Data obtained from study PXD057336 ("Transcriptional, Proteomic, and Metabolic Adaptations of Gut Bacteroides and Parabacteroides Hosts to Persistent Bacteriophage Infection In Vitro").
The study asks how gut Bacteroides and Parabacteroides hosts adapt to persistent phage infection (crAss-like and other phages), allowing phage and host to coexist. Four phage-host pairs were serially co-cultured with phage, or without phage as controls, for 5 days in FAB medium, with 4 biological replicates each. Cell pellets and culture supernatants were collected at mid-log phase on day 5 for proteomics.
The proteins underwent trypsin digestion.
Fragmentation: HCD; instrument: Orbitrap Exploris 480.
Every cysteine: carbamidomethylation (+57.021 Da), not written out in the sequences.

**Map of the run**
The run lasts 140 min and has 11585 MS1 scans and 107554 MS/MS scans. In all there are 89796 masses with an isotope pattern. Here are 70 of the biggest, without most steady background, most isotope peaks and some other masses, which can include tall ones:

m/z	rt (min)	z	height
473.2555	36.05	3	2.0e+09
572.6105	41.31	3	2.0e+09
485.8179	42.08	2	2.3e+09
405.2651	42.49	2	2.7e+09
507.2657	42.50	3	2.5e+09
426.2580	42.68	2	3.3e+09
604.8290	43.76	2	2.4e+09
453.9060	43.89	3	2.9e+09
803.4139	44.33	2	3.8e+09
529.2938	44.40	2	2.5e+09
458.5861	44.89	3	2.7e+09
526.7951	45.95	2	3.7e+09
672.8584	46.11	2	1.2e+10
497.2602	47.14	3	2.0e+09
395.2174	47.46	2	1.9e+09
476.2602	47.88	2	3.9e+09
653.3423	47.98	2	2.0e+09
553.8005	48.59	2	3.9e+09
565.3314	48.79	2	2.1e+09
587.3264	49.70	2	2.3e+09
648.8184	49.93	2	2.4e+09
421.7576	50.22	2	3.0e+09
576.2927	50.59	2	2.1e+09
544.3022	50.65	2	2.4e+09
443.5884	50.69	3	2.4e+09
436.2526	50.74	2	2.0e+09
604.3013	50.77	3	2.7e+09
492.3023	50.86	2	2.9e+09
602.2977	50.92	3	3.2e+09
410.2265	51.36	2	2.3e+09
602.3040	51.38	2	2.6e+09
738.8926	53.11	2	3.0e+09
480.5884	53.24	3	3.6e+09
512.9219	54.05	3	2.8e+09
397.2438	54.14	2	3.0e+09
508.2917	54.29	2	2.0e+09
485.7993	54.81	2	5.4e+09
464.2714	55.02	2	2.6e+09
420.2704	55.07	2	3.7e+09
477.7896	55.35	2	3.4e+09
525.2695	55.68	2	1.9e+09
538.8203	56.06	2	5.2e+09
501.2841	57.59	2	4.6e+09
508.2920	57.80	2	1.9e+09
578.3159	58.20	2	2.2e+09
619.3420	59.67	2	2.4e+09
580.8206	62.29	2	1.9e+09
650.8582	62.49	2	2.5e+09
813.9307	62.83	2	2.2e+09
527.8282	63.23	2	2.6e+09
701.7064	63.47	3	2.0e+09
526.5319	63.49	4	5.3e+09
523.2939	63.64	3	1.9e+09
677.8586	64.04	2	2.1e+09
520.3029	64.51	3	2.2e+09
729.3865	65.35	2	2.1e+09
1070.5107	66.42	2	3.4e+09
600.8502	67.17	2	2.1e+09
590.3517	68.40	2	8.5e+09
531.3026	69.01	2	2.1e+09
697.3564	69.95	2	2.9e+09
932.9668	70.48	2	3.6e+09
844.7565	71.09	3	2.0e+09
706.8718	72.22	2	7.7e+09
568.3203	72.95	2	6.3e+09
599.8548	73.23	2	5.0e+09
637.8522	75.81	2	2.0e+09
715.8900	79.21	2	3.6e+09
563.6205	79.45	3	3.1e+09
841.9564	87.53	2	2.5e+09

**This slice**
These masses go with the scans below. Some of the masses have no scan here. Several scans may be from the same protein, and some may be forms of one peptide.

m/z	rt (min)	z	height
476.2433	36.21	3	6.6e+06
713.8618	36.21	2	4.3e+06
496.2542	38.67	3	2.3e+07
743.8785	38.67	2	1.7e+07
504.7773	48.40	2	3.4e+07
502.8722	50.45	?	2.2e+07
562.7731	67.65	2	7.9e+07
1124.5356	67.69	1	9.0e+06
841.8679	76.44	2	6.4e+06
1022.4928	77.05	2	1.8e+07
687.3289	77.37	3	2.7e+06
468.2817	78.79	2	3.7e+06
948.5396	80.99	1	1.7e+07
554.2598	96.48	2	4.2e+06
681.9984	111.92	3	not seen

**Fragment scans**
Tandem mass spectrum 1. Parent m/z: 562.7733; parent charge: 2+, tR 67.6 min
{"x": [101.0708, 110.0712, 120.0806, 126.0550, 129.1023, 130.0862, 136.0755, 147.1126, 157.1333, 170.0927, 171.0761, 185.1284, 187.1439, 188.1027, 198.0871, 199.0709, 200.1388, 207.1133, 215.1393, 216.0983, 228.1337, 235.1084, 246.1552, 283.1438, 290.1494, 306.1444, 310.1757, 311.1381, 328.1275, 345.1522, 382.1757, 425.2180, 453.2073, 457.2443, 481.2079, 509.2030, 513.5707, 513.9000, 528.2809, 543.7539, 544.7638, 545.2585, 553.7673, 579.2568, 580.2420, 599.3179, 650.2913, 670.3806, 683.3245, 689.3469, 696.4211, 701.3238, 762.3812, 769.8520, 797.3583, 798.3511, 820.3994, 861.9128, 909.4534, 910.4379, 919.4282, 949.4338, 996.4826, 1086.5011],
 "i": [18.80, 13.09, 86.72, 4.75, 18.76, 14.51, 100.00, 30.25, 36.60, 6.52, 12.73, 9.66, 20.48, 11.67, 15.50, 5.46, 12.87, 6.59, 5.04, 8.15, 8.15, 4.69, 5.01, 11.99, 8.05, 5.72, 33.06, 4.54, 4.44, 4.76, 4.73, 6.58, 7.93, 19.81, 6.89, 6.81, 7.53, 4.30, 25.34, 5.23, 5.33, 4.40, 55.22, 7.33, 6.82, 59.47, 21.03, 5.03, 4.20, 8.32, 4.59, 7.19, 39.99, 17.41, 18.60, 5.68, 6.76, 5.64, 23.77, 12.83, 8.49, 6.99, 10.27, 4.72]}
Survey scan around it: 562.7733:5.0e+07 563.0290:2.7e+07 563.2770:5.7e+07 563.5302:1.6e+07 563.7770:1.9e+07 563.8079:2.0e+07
Marked peaks:
147.1126 y1 +K
310.1757 y2 +Y
457.2443 y3 +F
528.2809 y4 +A
599.3179 y5 +A
762.3812 y6 +Y
909.4534 y7 +F
996.4826 y8 +S
216.0983 b2 +QS
129.1023 y1-H2O
130.0862 y1-NH3
198.0871 b2-H2O
199.0709 b2-NH3
345.1522 b3-H2O
509.2030 b4-NH3
579.2568 b5-H2O
580.2420 b5-NH3
650.2913 b6-H2O
797.3583 b7-H2O
798.3511 b7-NH3
101.0708 a1
188.1027 a2
553.7673 precursor-H2O++
207.1133 internal SF-CO
235.1084 internal SF
283.1438 internal FY-CO
290.1494 internal AAF
306.1444 internal YAA
311.1381 internal FY
382.1757 internal FYA
120.0806 immonium F
136.0755 immonium Y
Sequences that fit:
1. QSFYAAFYK (99%)
Protein: AraC family transcriptional regulator (DW712_13825, A0A414L7K8, Bacteroides intestinalis)

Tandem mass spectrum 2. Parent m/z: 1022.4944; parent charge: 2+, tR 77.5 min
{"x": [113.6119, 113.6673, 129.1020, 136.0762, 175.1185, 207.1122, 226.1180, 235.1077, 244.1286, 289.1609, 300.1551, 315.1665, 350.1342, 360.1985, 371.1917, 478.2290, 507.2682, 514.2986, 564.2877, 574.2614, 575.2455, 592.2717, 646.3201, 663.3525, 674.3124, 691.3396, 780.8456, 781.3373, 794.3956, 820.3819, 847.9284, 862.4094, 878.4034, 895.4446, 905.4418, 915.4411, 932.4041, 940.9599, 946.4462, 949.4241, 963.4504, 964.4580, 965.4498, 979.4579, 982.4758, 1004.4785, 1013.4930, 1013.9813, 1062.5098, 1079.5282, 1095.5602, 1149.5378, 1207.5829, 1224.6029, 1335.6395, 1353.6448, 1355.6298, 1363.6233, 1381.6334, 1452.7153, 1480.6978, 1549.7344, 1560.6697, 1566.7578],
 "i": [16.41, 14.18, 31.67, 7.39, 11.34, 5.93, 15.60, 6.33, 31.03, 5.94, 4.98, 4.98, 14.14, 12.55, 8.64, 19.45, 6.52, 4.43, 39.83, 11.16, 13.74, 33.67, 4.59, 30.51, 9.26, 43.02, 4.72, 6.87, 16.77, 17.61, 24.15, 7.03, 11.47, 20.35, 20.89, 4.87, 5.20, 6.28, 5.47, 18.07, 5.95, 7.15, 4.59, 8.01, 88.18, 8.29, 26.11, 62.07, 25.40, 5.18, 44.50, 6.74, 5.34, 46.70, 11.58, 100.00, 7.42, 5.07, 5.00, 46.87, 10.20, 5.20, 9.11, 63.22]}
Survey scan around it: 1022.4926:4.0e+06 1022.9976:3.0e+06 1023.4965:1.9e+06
Marked peaks:
175.1185 y1 +R
289.1609 y2 +N
360.1985 y3 +A
507.2682 y4 +F
564.2877 y5 +G
663.3525 y6 +V
794.3956 y7 +M
895.4446 y8 +T
982.4758 y9 +S
1095.5602 y10 +I
1224.6029 y11 +E
1353.6448 y12 +E
1452.7153 y13 +V
1566.7578 y14 +N
847.9284 y15++ +K
905.4418 y16++ +D
940.9599 y17++ +A
235.1077 b2 +YA
350.1342 b3 +D
478.2290 b4 +K
592.2717 b5 +N
691.3396 b6 +V
820.3819 b7 +E
949.4241 b8 +E
1062.5098 b9 +I
1149.5378 b10 +S
1381.6334 b12 +TM
1480.6978 b13 +V
964.4580 y9-H2O
965.4498 y9-NH3
1207.5829 y11-NH3
1335.6395 y12-H2O
1549.7344 y14-NH3
574.2614 b5-H2O
575.2455 b5-NH3
674.3124 b6-NH3
932.4041 b8-NH3
1363.6233 b12-H2O
207.1122 a2
1013.4930 precursor-H2O++
1013.9813 precursor-NH3++
244.1286 internal DK
315.1665 internal ADK
136.0762 immonium Y
Sequences that fit:
1. YADKNVEEISTMVGFANR (99%)
Protein: AraC family transcriptional regulator (DW712_13825, A0A414L7K8, Bacteroides intestinalis)

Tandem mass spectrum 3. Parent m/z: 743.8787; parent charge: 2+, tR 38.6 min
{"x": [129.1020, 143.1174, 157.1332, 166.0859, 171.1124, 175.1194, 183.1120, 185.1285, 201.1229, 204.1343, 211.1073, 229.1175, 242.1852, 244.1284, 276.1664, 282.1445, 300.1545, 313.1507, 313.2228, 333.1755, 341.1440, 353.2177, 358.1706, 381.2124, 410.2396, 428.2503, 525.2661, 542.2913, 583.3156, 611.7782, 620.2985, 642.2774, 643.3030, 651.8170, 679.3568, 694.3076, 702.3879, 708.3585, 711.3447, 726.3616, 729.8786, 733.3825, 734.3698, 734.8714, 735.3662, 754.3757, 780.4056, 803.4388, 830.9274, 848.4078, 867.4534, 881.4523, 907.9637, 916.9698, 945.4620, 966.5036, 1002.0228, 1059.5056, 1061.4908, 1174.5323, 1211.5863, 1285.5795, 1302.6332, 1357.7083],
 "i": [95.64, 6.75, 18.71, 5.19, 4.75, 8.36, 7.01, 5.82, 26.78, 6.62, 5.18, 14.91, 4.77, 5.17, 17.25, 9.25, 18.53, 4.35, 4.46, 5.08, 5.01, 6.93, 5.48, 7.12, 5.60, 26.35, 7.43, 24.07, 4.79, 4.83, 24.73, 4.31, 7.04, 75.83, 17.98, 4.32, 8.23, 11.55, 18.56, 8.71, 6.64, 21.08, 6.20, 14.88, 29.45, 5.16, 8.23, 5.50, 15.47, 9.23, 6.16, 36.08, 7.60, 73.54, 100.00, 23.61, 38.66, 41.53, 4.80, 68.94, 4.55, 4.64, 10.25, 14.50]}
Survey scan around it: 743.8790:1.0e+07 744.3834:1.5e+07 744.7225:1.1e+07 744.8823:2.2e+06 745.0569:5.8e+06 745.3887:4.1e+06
Marked peaks:
175.1194 y1 +R
276.1664 y2 +T
620.2985 y5 +SQE
733.3825 y6 +I
848.4078 y7 +D
945.4620 y8 +P
1059.5056 y9 +N
1174.5323 y10 +D
1302.6332 y11 +K
651.8170 y11++
708.3585 y12++ +L
185.1285 b2 +AL
313.2228 b3 +K
428.2503 b4 +D
542.2913 b5 +N
754.3757 b7 +PD
867.4534 b8 +I
1211.5863 b11 +SQE
643.3030 y11-NH3++
410.2396 b4-H2O
525.2661 b5-NH3
157.1332 a2
734.8714 precursor-H2O++
735.3662 precursor-NH3++
183.1120 internal IS-H2O
201.1229 internal IS
242.1852 internal LK
244.1284 internal KD
358.1706 internal KDN
Sequences that fit:
1. ALKDNPDISQETR (99%)
Protein: LacI family transcriptional regulator (DWX27_13875, A0A3E4KQ12, Bacteroides intestinalis)
Apparently also in the isolation window: EVAVATTTTPEKAETPNSTKR/3 at m/z 744.39, with b2 229.1175, b3 300.1545, y6 702.3879, y7 803.4388, y12 1357.7083

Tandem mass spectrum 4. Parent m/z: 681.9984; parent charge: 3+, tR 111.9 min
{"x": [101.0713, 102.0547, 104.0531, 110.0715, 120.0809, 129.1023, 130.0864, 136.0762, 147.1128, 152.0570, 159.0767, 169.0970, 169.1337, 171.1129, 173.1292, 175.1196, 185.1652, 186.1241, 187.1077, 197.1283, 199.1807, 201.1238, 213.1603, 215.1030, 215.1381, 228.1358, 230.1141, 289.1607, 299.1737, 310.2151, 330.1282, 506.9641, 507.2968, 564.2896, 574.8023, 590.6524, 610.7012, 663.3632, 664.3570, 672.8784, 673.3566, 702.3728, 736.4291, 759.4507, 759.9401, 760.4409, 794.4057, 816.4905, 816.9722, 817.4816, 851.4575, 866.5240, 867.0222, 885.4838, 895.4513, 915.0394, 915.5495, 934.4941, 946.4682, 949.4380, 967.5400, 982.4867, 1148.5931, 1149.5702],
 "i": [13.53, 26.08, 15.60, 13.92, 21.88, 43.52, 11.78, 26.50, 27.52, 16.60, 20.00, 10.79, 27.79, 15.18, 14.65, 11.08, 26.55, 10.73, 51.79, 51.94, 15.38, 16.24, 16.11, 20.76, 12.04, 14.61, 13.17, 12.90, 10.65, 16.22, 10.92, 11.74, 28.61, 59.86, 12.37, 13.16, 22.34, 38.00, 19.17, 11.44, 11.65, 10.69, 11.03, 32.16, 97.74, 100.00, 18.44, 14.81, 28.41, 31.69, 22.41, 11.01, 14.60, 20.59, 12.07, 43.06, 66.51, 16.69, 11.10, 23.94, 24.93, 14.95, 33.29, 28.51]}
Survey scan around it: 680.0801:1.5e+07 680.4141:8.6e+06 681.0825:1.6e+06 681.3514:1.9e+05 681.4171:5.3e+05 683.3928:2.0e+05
Same neutral mass as scan 2, in a different charge state, but 34 min later. Recurring here: scan 2's b8, y1, y2, y5, y6, y7, y8 and y9.
Marked peaks:
175.1196 y1 +R
289.1607 y2 +N
564.2896 y5 +GFA
663.3632 y6 +V
794.4057 y7 +M
895.4513 y8 +T
982.4867 y9 +S
949.4380 b8
1149.5702 b10 +IS
102.0547 immonium E
104.0531 immonium M
120.0809 immonium F
136.0762 immonium Y
Sequences that fit:
1. YADKNVEEISTMVGFANR (90%)
Protein: AraC family transcriptional regulator (DW712_13825, A0A414L7K8, Bacteroides intestinalis)

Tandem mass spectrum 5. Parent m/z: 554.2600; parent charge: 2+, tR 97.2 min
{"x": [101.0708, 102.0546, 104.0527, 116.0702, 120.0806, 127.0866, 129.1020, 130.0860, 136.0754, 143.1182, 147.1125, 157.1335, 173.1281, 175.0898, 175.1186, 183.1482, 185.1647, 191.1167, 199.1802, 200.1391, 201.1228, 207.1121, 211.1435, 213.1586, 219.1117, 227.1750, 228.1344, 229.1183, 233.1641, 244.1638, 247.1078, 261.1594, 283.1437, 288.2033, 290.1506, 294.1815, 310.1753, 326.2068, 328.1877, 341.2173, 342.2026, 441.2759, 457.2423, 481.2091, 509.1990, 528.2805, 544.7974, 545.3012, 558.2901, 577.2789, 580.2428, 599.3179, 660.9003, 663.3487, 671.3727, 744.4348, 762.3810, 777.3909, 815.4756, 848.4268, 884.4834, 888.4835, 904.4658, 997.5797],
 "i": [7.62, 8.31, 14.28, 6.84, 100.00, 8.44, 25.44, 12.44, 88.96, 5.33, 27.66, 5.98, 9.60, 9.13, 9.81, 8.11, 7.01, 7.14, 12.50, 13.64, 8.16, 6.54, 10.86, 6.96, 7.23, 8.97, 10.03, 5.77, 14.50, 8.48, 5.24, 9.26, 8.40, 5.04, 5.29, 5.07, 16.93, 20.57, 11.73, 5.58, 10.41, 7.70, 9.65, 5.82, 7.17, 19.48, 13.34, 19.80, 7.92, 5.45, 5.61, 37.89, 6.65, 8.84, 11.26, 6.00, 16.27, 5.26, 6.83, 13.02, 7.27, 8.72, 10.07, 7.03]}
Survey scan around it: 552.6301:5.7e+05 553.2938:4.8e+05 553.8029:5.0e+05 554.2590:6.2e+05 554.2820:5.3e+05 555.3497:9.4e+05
Against scan 1, the neutral mass is about 17.03 Da lighter. Recurring here: that scan's y1, y2, y3, y4, y5 and y6.
Marked peaks:
147.1125 y1 +K
310.1753 y2 +Y
457.2423 y3 +F
528.2805 y4 +A
599.3179 y5 +A
762.3810 y6 +Y
509.1990 b4
580.2428 b5 +A
129.1020 y1-H2O
130.0860 y1-NH3
481.2091 a4
191.1167 internal AF-CO
219.1117 internal AF
290.1506 internal AAF
101.0708 immonium Q
120.0806 immonium F
136.0754 immonium Y
Sequences that fit:
1. [Gln->pyro-Glu]-QSFYAAFYK (99%)
Protein: AraC family transcriptional regulator (DW712_13825, A0A414L7K8, Bacteroides intestinalis)

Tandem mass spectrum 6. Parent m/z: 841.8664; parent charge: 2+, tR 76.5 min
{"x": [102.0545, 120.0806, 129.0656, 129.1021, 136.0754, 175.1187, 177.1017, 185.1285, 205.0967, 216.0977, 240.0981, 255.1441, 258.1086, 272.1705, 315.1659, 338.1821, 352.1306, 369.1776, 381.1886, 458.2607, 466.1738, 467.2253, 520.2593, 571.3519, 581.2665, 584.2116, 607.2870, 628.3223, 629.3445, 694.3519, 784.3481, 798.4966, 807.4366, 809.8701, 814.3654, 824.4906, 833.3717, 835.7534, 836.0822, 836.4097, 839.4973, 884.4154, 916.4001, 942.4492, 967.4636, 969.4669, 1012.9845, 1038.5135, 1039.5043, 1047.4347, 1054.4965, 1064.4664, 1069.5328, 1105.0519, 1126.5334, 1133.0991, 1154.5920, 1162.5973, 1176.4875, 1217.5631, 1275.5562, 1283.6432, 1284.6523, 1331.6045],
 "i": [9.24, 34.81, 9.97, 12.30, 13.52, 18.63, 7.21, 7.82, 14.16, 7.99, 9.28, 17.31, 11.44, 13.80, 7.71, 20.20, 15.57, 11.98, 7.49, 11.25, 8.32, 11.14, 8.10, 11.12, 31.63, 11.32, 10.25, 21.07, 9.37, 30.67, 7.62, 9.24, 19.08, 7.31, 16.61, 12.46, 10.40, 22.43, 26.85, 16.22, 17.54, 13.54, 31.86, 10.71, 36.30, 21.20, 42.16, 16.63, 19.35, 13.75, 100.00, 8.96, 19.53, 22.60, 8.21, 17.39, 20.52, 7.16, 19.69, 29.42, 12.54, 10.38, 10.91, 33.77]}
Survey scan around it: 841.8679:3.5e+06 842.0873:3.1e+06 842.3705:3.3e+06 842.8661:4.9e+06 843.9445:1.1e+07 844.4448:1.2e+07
Marked peaks:
175.1187 y1 +R
338.1821 y2 +Y
467.2253 y3 +E
581.2665 y4 +N
694.3519 y5 +L
807.4366 y6 +L
967.4636 y7 +C
1054.4965 y8 +S
1217.5631 y9 +Y
1331.6045 y10 +N
205.0967 b2 +FG
352.1306 b3 +M[Oxidation]
466.1738 b4 +N
177.1017 a2
809.8701 precursor-CH4SO++
102.0545 immonium E
120.0806 immonium F
136.0754 immonium Y
Sequences that fit:
1. FGM[Oxidation]NYSCLLNEYR (99%)
Protein: AraC family transcriptional regulator (DW712_13825, A0A414L7K8, Bacteroides intestinalis)
Apparently also in the isolation window: LAEEREVDLVEISPNAQPPVCR/3 at m/z 841.09, with b2 185.1285, y5 628.3223, b8 942.4492, y9 1038.5135, b11 1283.6432

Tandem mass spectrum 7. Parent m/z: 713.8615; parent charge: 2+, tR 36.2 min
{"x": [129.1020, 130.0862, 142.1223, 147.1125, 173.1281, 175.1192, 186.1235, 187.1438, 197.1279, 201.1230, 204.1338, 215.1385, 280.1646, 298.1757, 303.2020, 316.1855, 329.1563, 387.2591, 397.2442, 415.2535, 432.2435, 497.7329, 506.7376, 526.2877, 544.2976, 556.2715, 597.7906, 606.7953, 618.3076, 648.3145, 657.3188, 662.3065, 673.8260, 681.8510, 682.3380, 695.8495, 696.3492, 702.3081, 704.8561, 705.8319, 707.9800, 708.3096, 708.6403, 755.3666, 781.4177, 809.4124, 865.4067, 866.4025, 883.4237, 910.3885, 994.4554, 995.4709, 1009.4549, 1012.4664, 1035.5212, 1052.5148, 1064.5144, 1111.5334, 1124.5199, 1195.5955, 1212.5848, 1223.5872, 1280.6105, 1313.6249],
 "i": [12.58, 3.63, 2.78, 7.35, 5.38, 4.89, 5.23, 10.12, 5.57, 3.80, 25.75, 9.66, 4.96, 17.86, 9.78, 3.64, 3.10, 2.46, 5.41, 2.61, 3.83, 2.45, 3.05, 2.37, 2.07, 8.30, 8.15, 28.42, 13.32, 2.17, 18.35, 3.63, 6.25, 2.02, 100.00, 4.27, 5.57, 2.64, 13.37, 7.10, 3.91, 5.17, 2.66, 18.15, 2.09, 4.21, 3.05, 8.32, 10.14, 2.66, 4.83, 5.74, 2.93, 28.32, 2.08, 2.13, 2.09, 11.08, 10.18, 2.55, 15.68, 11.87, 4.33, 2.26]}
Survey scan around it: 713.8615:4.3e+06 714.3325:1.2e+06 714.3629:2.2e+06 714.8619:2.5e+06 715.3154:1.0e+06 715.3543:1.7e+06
Marked peaks:
147.1125 y1 +K
204.1338 y2 +G
303.2020 y3 +V
432.2435 y4 +E
618.3076 y6 +GE
755.3666 y7 +H
883.4237 y8 +Q
1012.4664 y9 +E
506.7376 y9++
1111.5334 y10 +V
556.2715 y10++
1212.5848 y11 +T
606.7953 y11++
1313.6249 y12 +T
657.3188 y12++
215.1385 b2 +LT
316.1855 b3 +T
415.2535 b4 +V
544.2976 b5 +E
809.4124 b7 +QH
995.4709 b9 +GE
1124.5199 b10 +E
1223.5872 b11 +V
1280.6105 b12 +G
129.1020 y1-H2O
130.0862 y1-NH3
186.1235 y2-H2O
865.4067 y8-H2O
866.4025 y8-NH3
994.4554 y9-H2O
497.7329 y9-H2O++
597.7906 y11-H2O++
648.3145 y12-H2O++
197.1279 b2-H2O
298.1757 b3-H2O
397.2442 b4-H2O
526.2877 b5-H2O
187.1438 a2
387.2591 a4
781.4177 a7
1195.5955 a11
704.8561 precursor-H2O++
173.1281 internal TV-CO
201.1230 internal TV
Sequences that fit:
1. LTTVEQHGEEVGK (99%)
Protein: LacI family transcriptional regulator (DWX27_13875, A0A3E4KQ12, Bacteroides intestinalis)

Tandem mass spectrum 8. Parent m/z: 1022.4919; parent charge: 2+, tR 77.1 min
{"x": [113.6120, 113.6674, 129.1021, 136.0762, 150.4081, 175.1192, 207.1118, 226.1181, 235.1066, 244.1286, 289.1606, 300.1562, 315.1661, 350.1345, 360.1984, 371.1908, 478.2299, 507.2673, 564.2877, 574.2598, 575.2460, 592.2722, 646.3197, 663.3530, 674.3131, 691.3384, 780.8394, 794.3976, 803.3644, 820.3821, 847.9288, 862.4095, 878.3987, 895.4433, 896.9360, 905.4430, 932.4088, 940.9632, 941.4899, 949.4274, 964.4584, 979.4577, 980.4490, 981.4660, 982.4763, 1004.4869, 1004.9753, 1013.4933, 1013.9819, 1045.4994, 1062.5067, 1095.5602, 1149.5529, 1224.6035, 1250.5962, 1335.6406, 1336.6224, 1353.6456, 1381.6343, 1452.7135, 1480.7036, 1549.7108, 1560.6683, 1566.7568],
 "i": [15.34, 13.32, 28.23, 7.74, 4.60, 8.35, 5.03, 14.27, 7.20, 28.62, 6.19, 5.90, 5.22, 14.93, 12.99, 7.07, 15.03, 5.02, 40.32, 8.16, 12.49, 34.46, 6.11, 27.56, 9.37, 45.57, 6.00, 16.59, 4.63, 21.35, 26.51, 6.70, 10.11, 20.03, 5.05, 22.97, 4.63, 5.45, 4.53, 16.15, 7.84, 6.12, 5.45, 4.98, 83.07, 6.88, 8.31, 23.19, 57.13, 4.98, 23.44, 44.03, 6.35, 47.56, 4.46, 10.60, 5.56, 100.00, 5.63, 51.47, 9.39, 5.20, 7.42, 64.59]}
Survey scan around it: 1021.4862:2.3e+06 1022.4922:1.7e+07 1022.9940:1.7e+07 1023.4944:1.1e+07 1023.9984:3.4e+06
The same neutral mass as scan 4, in a different charge state, but 35 min earlier. Recurring here: scan 4's b8, y1, y2, y5, y6, y7, y8 and y9.
Marked peaks:
175.1192 y1 +R
289.1606 y2 +N
360.1984 y3 +A
507.2673 y4 +F
564.2877 y5 +G
663.3530 y6 +V
794.3976 y7 +M
895.4433 y8 +T
982.4763 y9 +S
1095.5602 y10 +I
1224.6035 y11 +E
1353.6456 y12 +E
1452.7135 y13 +V
1566.7568 y14 +N
847.9288 y15++ +K
905.4430 y16++ +D
940.9632 y17++ +A
235.1066 b2 +YA
350.1345 b3 +D
478.2299 b4 +K
592.2722 b5 +N
691.3384 b6 +V
820.3821 b7 +E
949.4274 b8 +E
1062.5067 b9 +I
1250.5962 b11 +ST
1381.6343 b12 +M
1480.7036 b13 +V
964.4584 y9-H2O
1335.6406 y12-H2O
1336.6224 y12-NH3
896.9360 y16-NH3++
574.2598 b5-H2O
575.2460 b5-NH3
674.3131 b6-NH3
803.3644 b7-NH3
207.1118 a2
1013.4933 precursor-H2O++
1013.9819 precursor-NH3++
244.1286 internal DK
315.1661 internal ADK
136.0762 immonium Y
Sequences that fit:
1. YADKNVEEISTMVGFANR (99%)
Protein: AraC family transcriptional regulator (DW712_13825, A0A414L7K8, Bacteroides intestinalis)

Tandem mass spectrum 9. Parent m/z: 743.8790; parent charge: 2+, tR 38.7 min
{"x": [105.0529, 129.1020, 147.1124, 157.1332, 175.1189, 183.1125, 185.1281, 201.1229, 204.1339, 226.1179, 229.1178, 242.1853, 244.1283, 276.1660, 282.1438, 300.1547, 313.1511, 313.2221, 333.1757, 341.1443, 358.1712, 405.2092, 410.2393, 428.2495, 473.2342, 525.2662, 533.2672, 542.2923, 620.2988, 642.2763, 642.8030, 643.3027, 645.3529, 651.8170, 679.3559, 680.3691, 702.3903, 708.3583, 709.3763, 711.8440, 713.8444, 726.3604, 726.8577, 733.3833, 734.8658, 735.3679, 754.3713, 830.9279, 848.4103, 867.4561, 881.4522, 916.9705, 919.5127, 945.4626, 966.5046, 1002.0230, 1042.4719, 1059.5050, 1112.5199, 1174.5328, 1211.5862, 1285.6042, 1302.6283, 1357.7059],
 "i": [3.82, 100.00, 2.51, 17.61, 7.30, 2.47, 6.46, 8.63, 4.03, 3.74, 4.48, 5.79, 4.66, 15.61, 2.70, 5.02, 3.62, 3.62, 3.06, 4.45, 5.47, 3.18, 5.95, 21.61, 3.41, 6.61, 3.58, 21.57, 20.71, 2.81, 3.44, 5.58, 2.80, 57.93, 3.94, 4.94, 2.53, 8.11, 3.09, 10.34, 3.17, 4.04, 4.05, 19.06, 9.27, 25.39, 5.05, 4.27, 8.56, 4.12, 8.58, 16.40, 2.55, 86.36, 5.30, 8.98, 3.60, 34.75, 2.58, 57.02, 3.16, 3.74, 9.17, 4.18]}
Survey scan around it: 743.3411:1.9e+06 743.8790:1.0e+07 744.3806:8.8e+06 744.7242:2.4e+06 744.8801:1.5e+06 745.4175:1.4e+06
The same precursor as scan 3 and at about the same time. Shared peaks include that scan's y6, y7, y8, y9, y10, y11, y11++ and y12++.
Marked peaks:
175.1189 y1 +R
276.1660 y2 +T
405.2092 y3 +E
533.2672 y4 +Q
620.2988 y5 +S
733.3833 y6 +I
848.4103 y7 +D
945.4626 y8 +P
473.2342 y8++
1059.5050 y9 +N
1174.5328 y10 +D
1302.6283 y11 +K
651.8170 y11++
708.3583 y12++ +L
185.1281 b2 +AL
313.2221 b3 +K
428.2495 b4 +D
542.2923 b5 +N
754.3713 b7 +PD
867.4561 b8 +I
1211.5862 b11 +SQE
1042.4719 y9-NH3
1285.6042 y11-NH3
643.3027 y11-NH3++
410.2393 b4-H2O
525.2662 b5-NH3
157.1332 a2
734.8658 precursor-H2O++
735.3679 precursor-NH3++
183.1125 internal IS-H2O
201.1229 internal IS
229.1178 internal DI
242.1853 internal LK
244.1283 internal KD
358.1712 internal KDN
Sequences that fit:
1. ALKDNPDISQETR (99%)
Protein: LacI family transcriptional regulator (DWX27_13875, A0A3E4KQ12, Bacteroides intestinalis)

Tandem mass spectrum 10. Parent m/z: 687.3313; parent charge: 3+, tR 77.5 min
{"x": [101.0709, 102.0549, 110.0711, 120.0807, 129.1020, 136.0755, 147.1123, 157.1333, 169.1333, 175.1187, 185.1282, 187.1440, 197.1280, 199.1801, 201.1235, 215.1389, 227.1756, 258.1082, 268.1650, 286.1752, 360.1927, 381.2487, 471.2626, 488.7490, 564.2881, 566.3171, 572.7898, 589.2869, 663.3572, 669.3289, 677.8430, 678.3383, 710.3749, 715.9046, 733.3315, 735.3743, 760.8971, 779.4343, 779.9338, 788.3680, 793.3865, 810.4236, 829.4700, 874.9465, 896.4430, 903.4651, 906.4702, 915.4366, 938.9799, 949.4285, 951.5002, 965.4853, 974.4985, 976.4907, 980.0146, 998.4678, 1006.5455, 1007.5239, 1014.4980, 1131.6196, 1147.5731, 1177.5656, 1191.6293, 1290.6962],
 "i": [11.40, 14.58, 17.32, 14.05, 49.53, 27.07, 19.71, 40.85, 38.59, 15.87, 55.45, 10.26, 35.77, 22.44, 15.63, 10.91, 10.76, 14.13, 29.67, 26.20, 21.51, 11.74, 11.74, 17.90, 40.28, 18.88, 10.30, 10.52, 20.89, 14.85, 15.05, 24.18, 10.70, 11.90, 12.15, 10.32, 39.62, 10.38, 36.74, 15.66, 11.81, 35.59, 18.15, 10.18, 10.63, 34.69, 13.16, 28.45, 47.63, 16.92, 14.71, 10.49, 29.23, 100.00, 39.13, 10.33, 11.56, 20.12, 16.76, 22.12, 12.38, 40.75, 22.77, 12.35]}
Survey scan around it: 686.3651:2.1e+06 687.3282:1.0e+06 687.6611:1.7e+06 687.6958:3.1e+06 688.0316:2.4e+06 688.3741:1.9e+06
Relative to scan 2, this peptide measures about 16.00 Da heavier. The peaks in common include that scan's b8, y1, y3, y5 and y6. Moved by the same mass: scan 2's y9 to 998.4678.
Marked peaks:
175.1187 y1 +R
360.1927 y3 +AN
564.2881 y5 +GF
663.3572 y6 +V
998.4678 y9 +STM[Oxidation]
949.4285 b8
102.0549 immonium E
120.0807 immonium F
136.0755 immonium Y
Sequences that fit:
1. YADKNVEEISTM[Oxidation]VGFANR (90%)
Protein: AraC family transcriptional regulator (DW712_13825, A0A414L7K8, Bacteroides intestinalis)

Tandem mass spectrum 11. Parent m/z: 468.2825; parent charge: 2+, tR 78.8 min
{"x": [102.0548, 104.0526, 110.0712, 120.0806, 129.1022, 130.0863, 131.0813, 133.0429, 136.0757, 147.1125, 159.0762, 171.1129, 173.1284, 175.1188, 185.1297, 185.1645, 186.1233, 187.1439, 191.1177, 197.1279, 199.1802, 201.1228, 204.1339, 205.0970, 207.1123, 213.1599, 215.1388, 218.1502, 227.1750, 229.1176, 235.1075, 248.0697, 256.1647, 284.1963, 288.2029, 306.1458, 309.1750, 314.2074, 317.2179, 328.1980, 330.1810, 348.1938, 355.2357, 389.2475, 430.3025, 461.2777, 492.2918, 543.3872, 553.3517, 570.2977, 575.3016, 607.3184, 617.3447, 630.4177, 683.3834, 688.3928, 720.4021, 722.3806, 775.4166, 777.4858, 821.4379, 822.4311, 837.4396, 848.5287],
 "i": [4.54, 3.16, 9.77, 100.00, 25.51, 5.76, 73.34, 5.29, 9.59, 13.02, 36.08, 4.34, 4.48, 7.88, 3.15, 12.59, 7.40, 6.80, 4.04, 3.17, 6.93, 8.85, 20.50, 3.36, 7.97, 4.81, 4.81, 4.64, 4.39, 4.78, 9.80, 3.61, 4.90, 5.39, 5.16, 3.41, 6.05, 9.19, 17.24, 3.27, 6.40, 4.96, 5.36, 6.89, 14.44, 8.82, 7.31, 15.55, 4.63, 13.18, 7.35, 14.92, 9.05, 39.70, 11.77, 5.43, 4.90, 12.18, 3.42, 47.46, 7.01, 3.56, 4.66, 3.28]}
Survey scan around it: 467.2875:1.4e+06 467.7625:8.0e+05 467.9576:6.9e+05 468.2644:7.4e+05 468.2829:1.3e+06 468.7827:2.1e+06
Marked peaks:
147.1125 y1 +K
204.1339 y2 +G
317.2179 y3 +I
430.3025 y4 +L
543.3872 y5 +I
630.4177 y6 +S
777.4858 y7 +F
389.2475 y7++
848.5287 y8 +A
159.0762 b2 +SA
306.1458 b3 +F
129.1022 y1-H2O
130.0863 y1-NH3
186.1233 y2-H2O
131.0813 a2
171.1129 internal IG
173.1284 internal SI-CO
199.1802 internal IL-CO
201.1228 internal SI
207.1123 internal FS-CO
227.1750 internal IL
235.1075 internal FS
284.1963 internal LIG
314.2074 internal SIL
330.1810 internal FSI-H2O
348.1938 internal FSI
461.2777 internal FSIL
120.0806 immonium F
Sequences that fit:
1. SAFSILIGK (99%)
Protein: LacI family transcriptional regulator (DWX27_13875, A0A3E4KQ12, Bacteroides intestinalis)

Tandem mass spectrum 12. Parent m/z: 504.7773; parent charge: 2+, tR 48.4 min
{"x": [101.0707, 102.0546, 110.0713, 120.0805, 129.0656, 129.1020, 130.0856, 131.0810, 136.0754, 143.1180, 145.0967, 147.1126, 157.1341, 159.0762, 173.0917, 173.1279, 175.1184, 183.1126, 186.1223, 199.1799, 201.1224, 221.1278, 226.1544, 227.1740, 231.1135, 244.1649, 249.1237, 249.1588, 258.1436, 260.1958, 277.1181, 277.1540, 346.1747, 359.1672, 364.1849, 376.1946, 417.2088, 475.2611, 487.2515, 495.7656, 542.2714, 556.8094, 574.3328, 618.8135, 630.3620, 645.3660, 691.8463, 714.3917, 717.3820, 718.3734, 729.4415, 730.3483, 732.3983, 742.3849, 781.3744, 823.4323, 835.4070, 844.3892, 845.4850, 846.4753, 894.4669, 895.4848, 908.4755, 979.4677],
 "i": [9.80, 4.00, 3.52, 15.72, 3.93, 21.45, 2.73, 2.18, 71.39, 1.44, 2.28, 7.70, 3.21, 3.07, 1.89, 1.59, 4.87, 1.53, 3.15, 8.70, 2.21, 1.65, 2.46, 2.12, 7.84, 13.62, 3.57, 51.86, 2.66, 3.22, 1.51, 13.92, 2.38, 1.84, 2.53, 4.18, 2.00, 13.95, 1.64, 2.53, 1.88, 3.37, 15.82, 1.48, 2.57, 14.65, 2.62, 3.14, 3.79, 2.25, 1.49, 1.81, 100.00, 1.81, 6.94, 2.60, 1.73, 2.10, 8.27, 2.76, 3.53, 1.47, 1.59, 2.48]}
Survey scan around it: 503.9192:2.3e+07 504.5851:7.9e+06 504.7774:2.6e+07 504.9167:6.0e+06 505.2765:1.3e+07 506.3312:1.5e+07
Marked peaks:
175.1184 y1 +R
376.1946 y3 +NS
475.2611 y4 +V
574.3328 y5 +V
645.3660 y6 +A
732.3983 y7 +S
845.4850 y8 +L
277.1540 b2 +YL
364.1849 b3 +S
359.1672 y3-NH3
714.3917 y7-H2O
346.1747 b3-H2O
417.2088 b4-H2O
249.1588 a2
495.7656 precursor-H2O++
131.0810 internal SA-CO
159.0762 internal SA
173.1279 internal LS-CO
183.1126 internal LS-H2O
201.1224 internal LS
258.1436 internal SAV
136.0754 immonium Y
Sequences that fit:
1. YLSAVVNSR (99%)
Protein: AraC family transcriptional regulator (DW712_13825, A0A414L7K8, Bacteroides intestinalis)

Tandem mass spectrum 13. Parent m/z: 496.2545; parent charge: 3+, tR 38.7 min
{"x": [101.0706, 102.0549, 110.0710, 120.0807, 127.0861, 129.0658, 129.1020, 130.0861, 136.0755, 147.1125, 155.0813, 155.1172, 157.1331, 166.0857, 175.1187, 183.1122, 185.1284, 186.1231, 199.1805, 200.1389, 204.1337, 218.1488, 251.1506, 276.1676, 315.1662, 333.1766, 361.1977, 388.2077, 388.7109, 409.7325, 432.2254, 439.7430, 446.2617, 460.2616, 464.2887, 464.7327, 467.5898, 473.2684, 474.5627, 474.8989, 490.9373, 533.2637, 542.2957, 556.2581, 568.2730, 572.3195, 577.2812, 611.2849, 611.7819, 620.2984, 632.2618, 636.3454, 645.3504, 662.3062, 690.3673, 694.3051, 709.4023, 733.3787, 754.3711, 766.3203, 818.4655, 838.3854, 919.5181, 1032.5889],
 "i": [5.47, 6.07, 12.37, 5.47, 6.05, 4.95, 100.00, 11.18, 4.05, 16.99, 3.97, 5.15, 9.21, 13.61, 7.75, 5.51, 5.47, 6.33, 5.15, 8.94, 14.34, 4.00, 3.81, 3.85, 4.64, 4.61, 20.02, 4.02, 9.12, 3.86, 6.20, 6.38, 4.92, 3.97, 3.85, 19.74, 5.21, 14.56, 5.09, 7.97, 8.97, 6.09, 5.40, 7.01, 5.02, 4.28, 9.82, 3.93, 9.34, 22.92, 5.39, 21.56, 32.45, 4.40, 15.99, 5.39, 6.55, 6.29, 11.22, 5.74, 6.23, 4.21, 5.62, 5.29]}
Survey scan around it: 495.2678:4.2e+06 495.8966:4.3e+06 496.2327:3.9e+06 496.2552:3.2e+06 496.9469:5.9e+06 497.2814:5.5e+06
Same neutral mass as scan 3, in a different charge state and at about the same time. Shared peaks include that scan's b2, b5, b7, y1, y2, y5 and y6.
Marked peaks:
175.1187 y1 +R
276.1676 y2 +T
533.2637 y4 +QE
620.2984 y5 +S
733.3787 y6 +I
185.1284 b2 +AL
542.2957 b5 +KDN
754.3711 b7 +PD
157.1331 a2
101.0706 immonium Q
102.0549 immonium E
Sequences that fit:
1. ALKDNPDISQETR (90%)
Protein: LacI family transcriptional regulator (DWX27_13875, A0A3E4KQ12, Bacteroides intestinalis)
Apparently also in the isolation window: AKEQLTKLEETAK/3 at m/z 496.95, with y1 147.1125, b2 200.1389, y2 218.1488, y5 577.2812, y6 690.3673, y7 818.4655, y9 1032.5889

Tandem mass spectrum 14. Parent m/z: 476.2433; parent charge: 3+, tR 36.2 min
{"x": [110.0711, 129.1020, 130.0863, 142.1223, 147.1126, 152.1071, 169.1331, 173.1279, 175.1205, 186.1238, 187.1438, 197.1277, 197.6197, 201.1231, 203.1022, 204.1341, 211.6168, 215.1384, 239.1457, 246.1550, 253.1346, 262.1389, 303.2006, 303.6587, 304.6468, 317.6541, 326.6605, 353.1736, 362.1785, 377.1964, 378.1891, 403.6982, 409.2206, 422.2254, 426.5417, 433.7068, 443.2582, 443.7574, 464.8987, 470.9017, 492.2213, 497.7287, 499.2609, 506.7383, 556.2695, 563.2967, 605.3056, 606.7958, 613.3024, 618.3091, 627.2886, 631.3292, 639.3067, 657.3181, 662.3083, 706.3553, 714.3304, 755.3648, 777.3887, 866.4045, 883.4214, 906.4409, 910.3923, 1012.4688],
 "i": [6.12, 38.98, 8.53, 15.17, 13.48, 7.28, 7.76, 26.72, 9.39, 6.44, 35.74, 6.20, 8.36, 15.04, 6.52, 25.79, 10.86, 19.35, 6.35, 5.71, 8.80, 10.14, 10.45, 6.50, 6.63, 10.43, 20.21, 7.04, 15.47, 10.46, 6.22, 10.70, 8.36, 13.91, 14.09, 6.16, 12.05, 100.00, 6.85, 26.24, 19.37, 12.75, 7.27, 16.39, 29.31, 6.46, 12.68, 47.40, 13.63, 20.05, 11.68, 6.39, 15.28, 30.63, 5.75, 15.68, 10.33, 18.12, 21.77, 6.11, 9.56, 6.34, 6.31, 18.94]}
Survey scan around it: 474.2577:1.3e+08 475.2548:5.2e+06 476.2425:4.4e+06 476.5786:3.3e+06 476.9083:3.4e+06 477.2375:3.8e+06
The same neutral mass as scan 7, in a different charge state and at about the same time. The peaks in common include that scan's y6, y7, y8, y9, y9++, y10++, y11++ and y12++.
Marked peaks:
147.1126 y1 +K
204.1341 y2 +G
303.2006 y3 +V
152.1071 y3++
618.3091 y6 +GEE
755.3648 y7 +H
378.1891 y7++
883.4214 y8 +Q
1012.4688 y9 +E
506.7383 y9++
556.2695 y10++ +V
606.7958 y11++ +T
657.3181 y12++ +T
215.1384 b2 +LT
129.1020 y1-H2O
130.0863 y1-NH3
186.1238 y2-H2O
866.4045 y8-NH3
433.7068 y8-NH3++
497.7287 y9-H2O++
197.1277 b2-H2O
187.1438 a2
110.0711 immonium H
Sequences that fit:
1. LTTVEQHGEEVGK (99%)
Protein: LacI family transcriptional regulator (DWX27_13875, A0A3E4KQ12, Bacteroides intestinalis)
Apparently also in the isolation window: RAGHTEATIDMAR/3 at m/z 476.91, with y1 175.1205, y2 246.1550, y3 377.1964, b4 422.2254, y4 492.2213, y5 605.3056, y6 706.3553, y7 777.3887

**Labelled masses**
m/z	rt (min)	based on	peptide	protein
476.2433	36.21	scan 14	LTTVEQHGEEVGK	LacI family transcriptional regulator (A0A3E4KQ12)
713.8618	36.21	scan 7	LTTVEQHGEEVGK	LacI family transcriptional regulator (A0A3E4KQ12)
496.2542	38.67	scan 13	ALKDNPDISQETR	LacI family transcriptional regulator (A0A3E4KQ12)
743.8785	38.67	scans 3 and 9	ALKDNPDISQETR	LacI family transcriptional regulator (A0A3E4KQ12)
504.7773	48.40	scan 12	YLSAVVNSR	AraC family transcriptional regulator (A0A414L7K8)
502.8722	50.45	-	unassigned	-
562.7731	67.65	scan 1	QSFYAAFYK	AraC family transcriptional regulator (A0A414L7K8)
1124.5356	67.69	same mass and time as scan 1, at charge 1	QSFYAAFYK	AraC family transcriptional regulator (A0A414L7K8)
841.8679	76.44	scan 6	FGM[Oxidation]NYSCLLNEYR	AraC family transcriptional regulator (A0A414L7K8)
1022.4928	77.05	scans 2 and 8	YADKNVEEISTMVGFANR	AraC family transcriptional regulator (A0A414L7K8)
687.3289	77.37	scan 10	YADKNVEEISTM[Oxidation]VGFANR	AraC family transcriptional regulator (A0A414L7K8)
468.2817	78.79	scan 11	SAFSILIGK	LacI family transcriptional regulator (A0A3E4KQ12)
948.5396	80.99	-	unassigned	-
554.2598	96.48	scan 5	[Gln->pyro-Glu]-QSFYAAFYK	AraC family transcriptional regulator (A0A414L7K8)
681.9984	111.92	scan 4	YADKNVEEISTMVGFANR	AraC family transcriptional regulator (A0A414L7K8)

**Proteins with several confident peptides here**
- Scans 1, 2, 4, 5, 6, 8, 10 and 12: 4 peptides of AraC family transcriptional regulator (DW712_13825, A0A414L7K8, Bacteroides intestinalis). These scans cover residues 76-97 and 110-136 of its 154 residues.
- Scans 3, 7, 9, 11, 13 and 14: 3 peptides of LacI family transcriptional regulator (DWX27_13875, A0A3E4KQ12, Bacteroides intestinalis). These scans cover residues 25-37 and 290-311 of its 335 residues.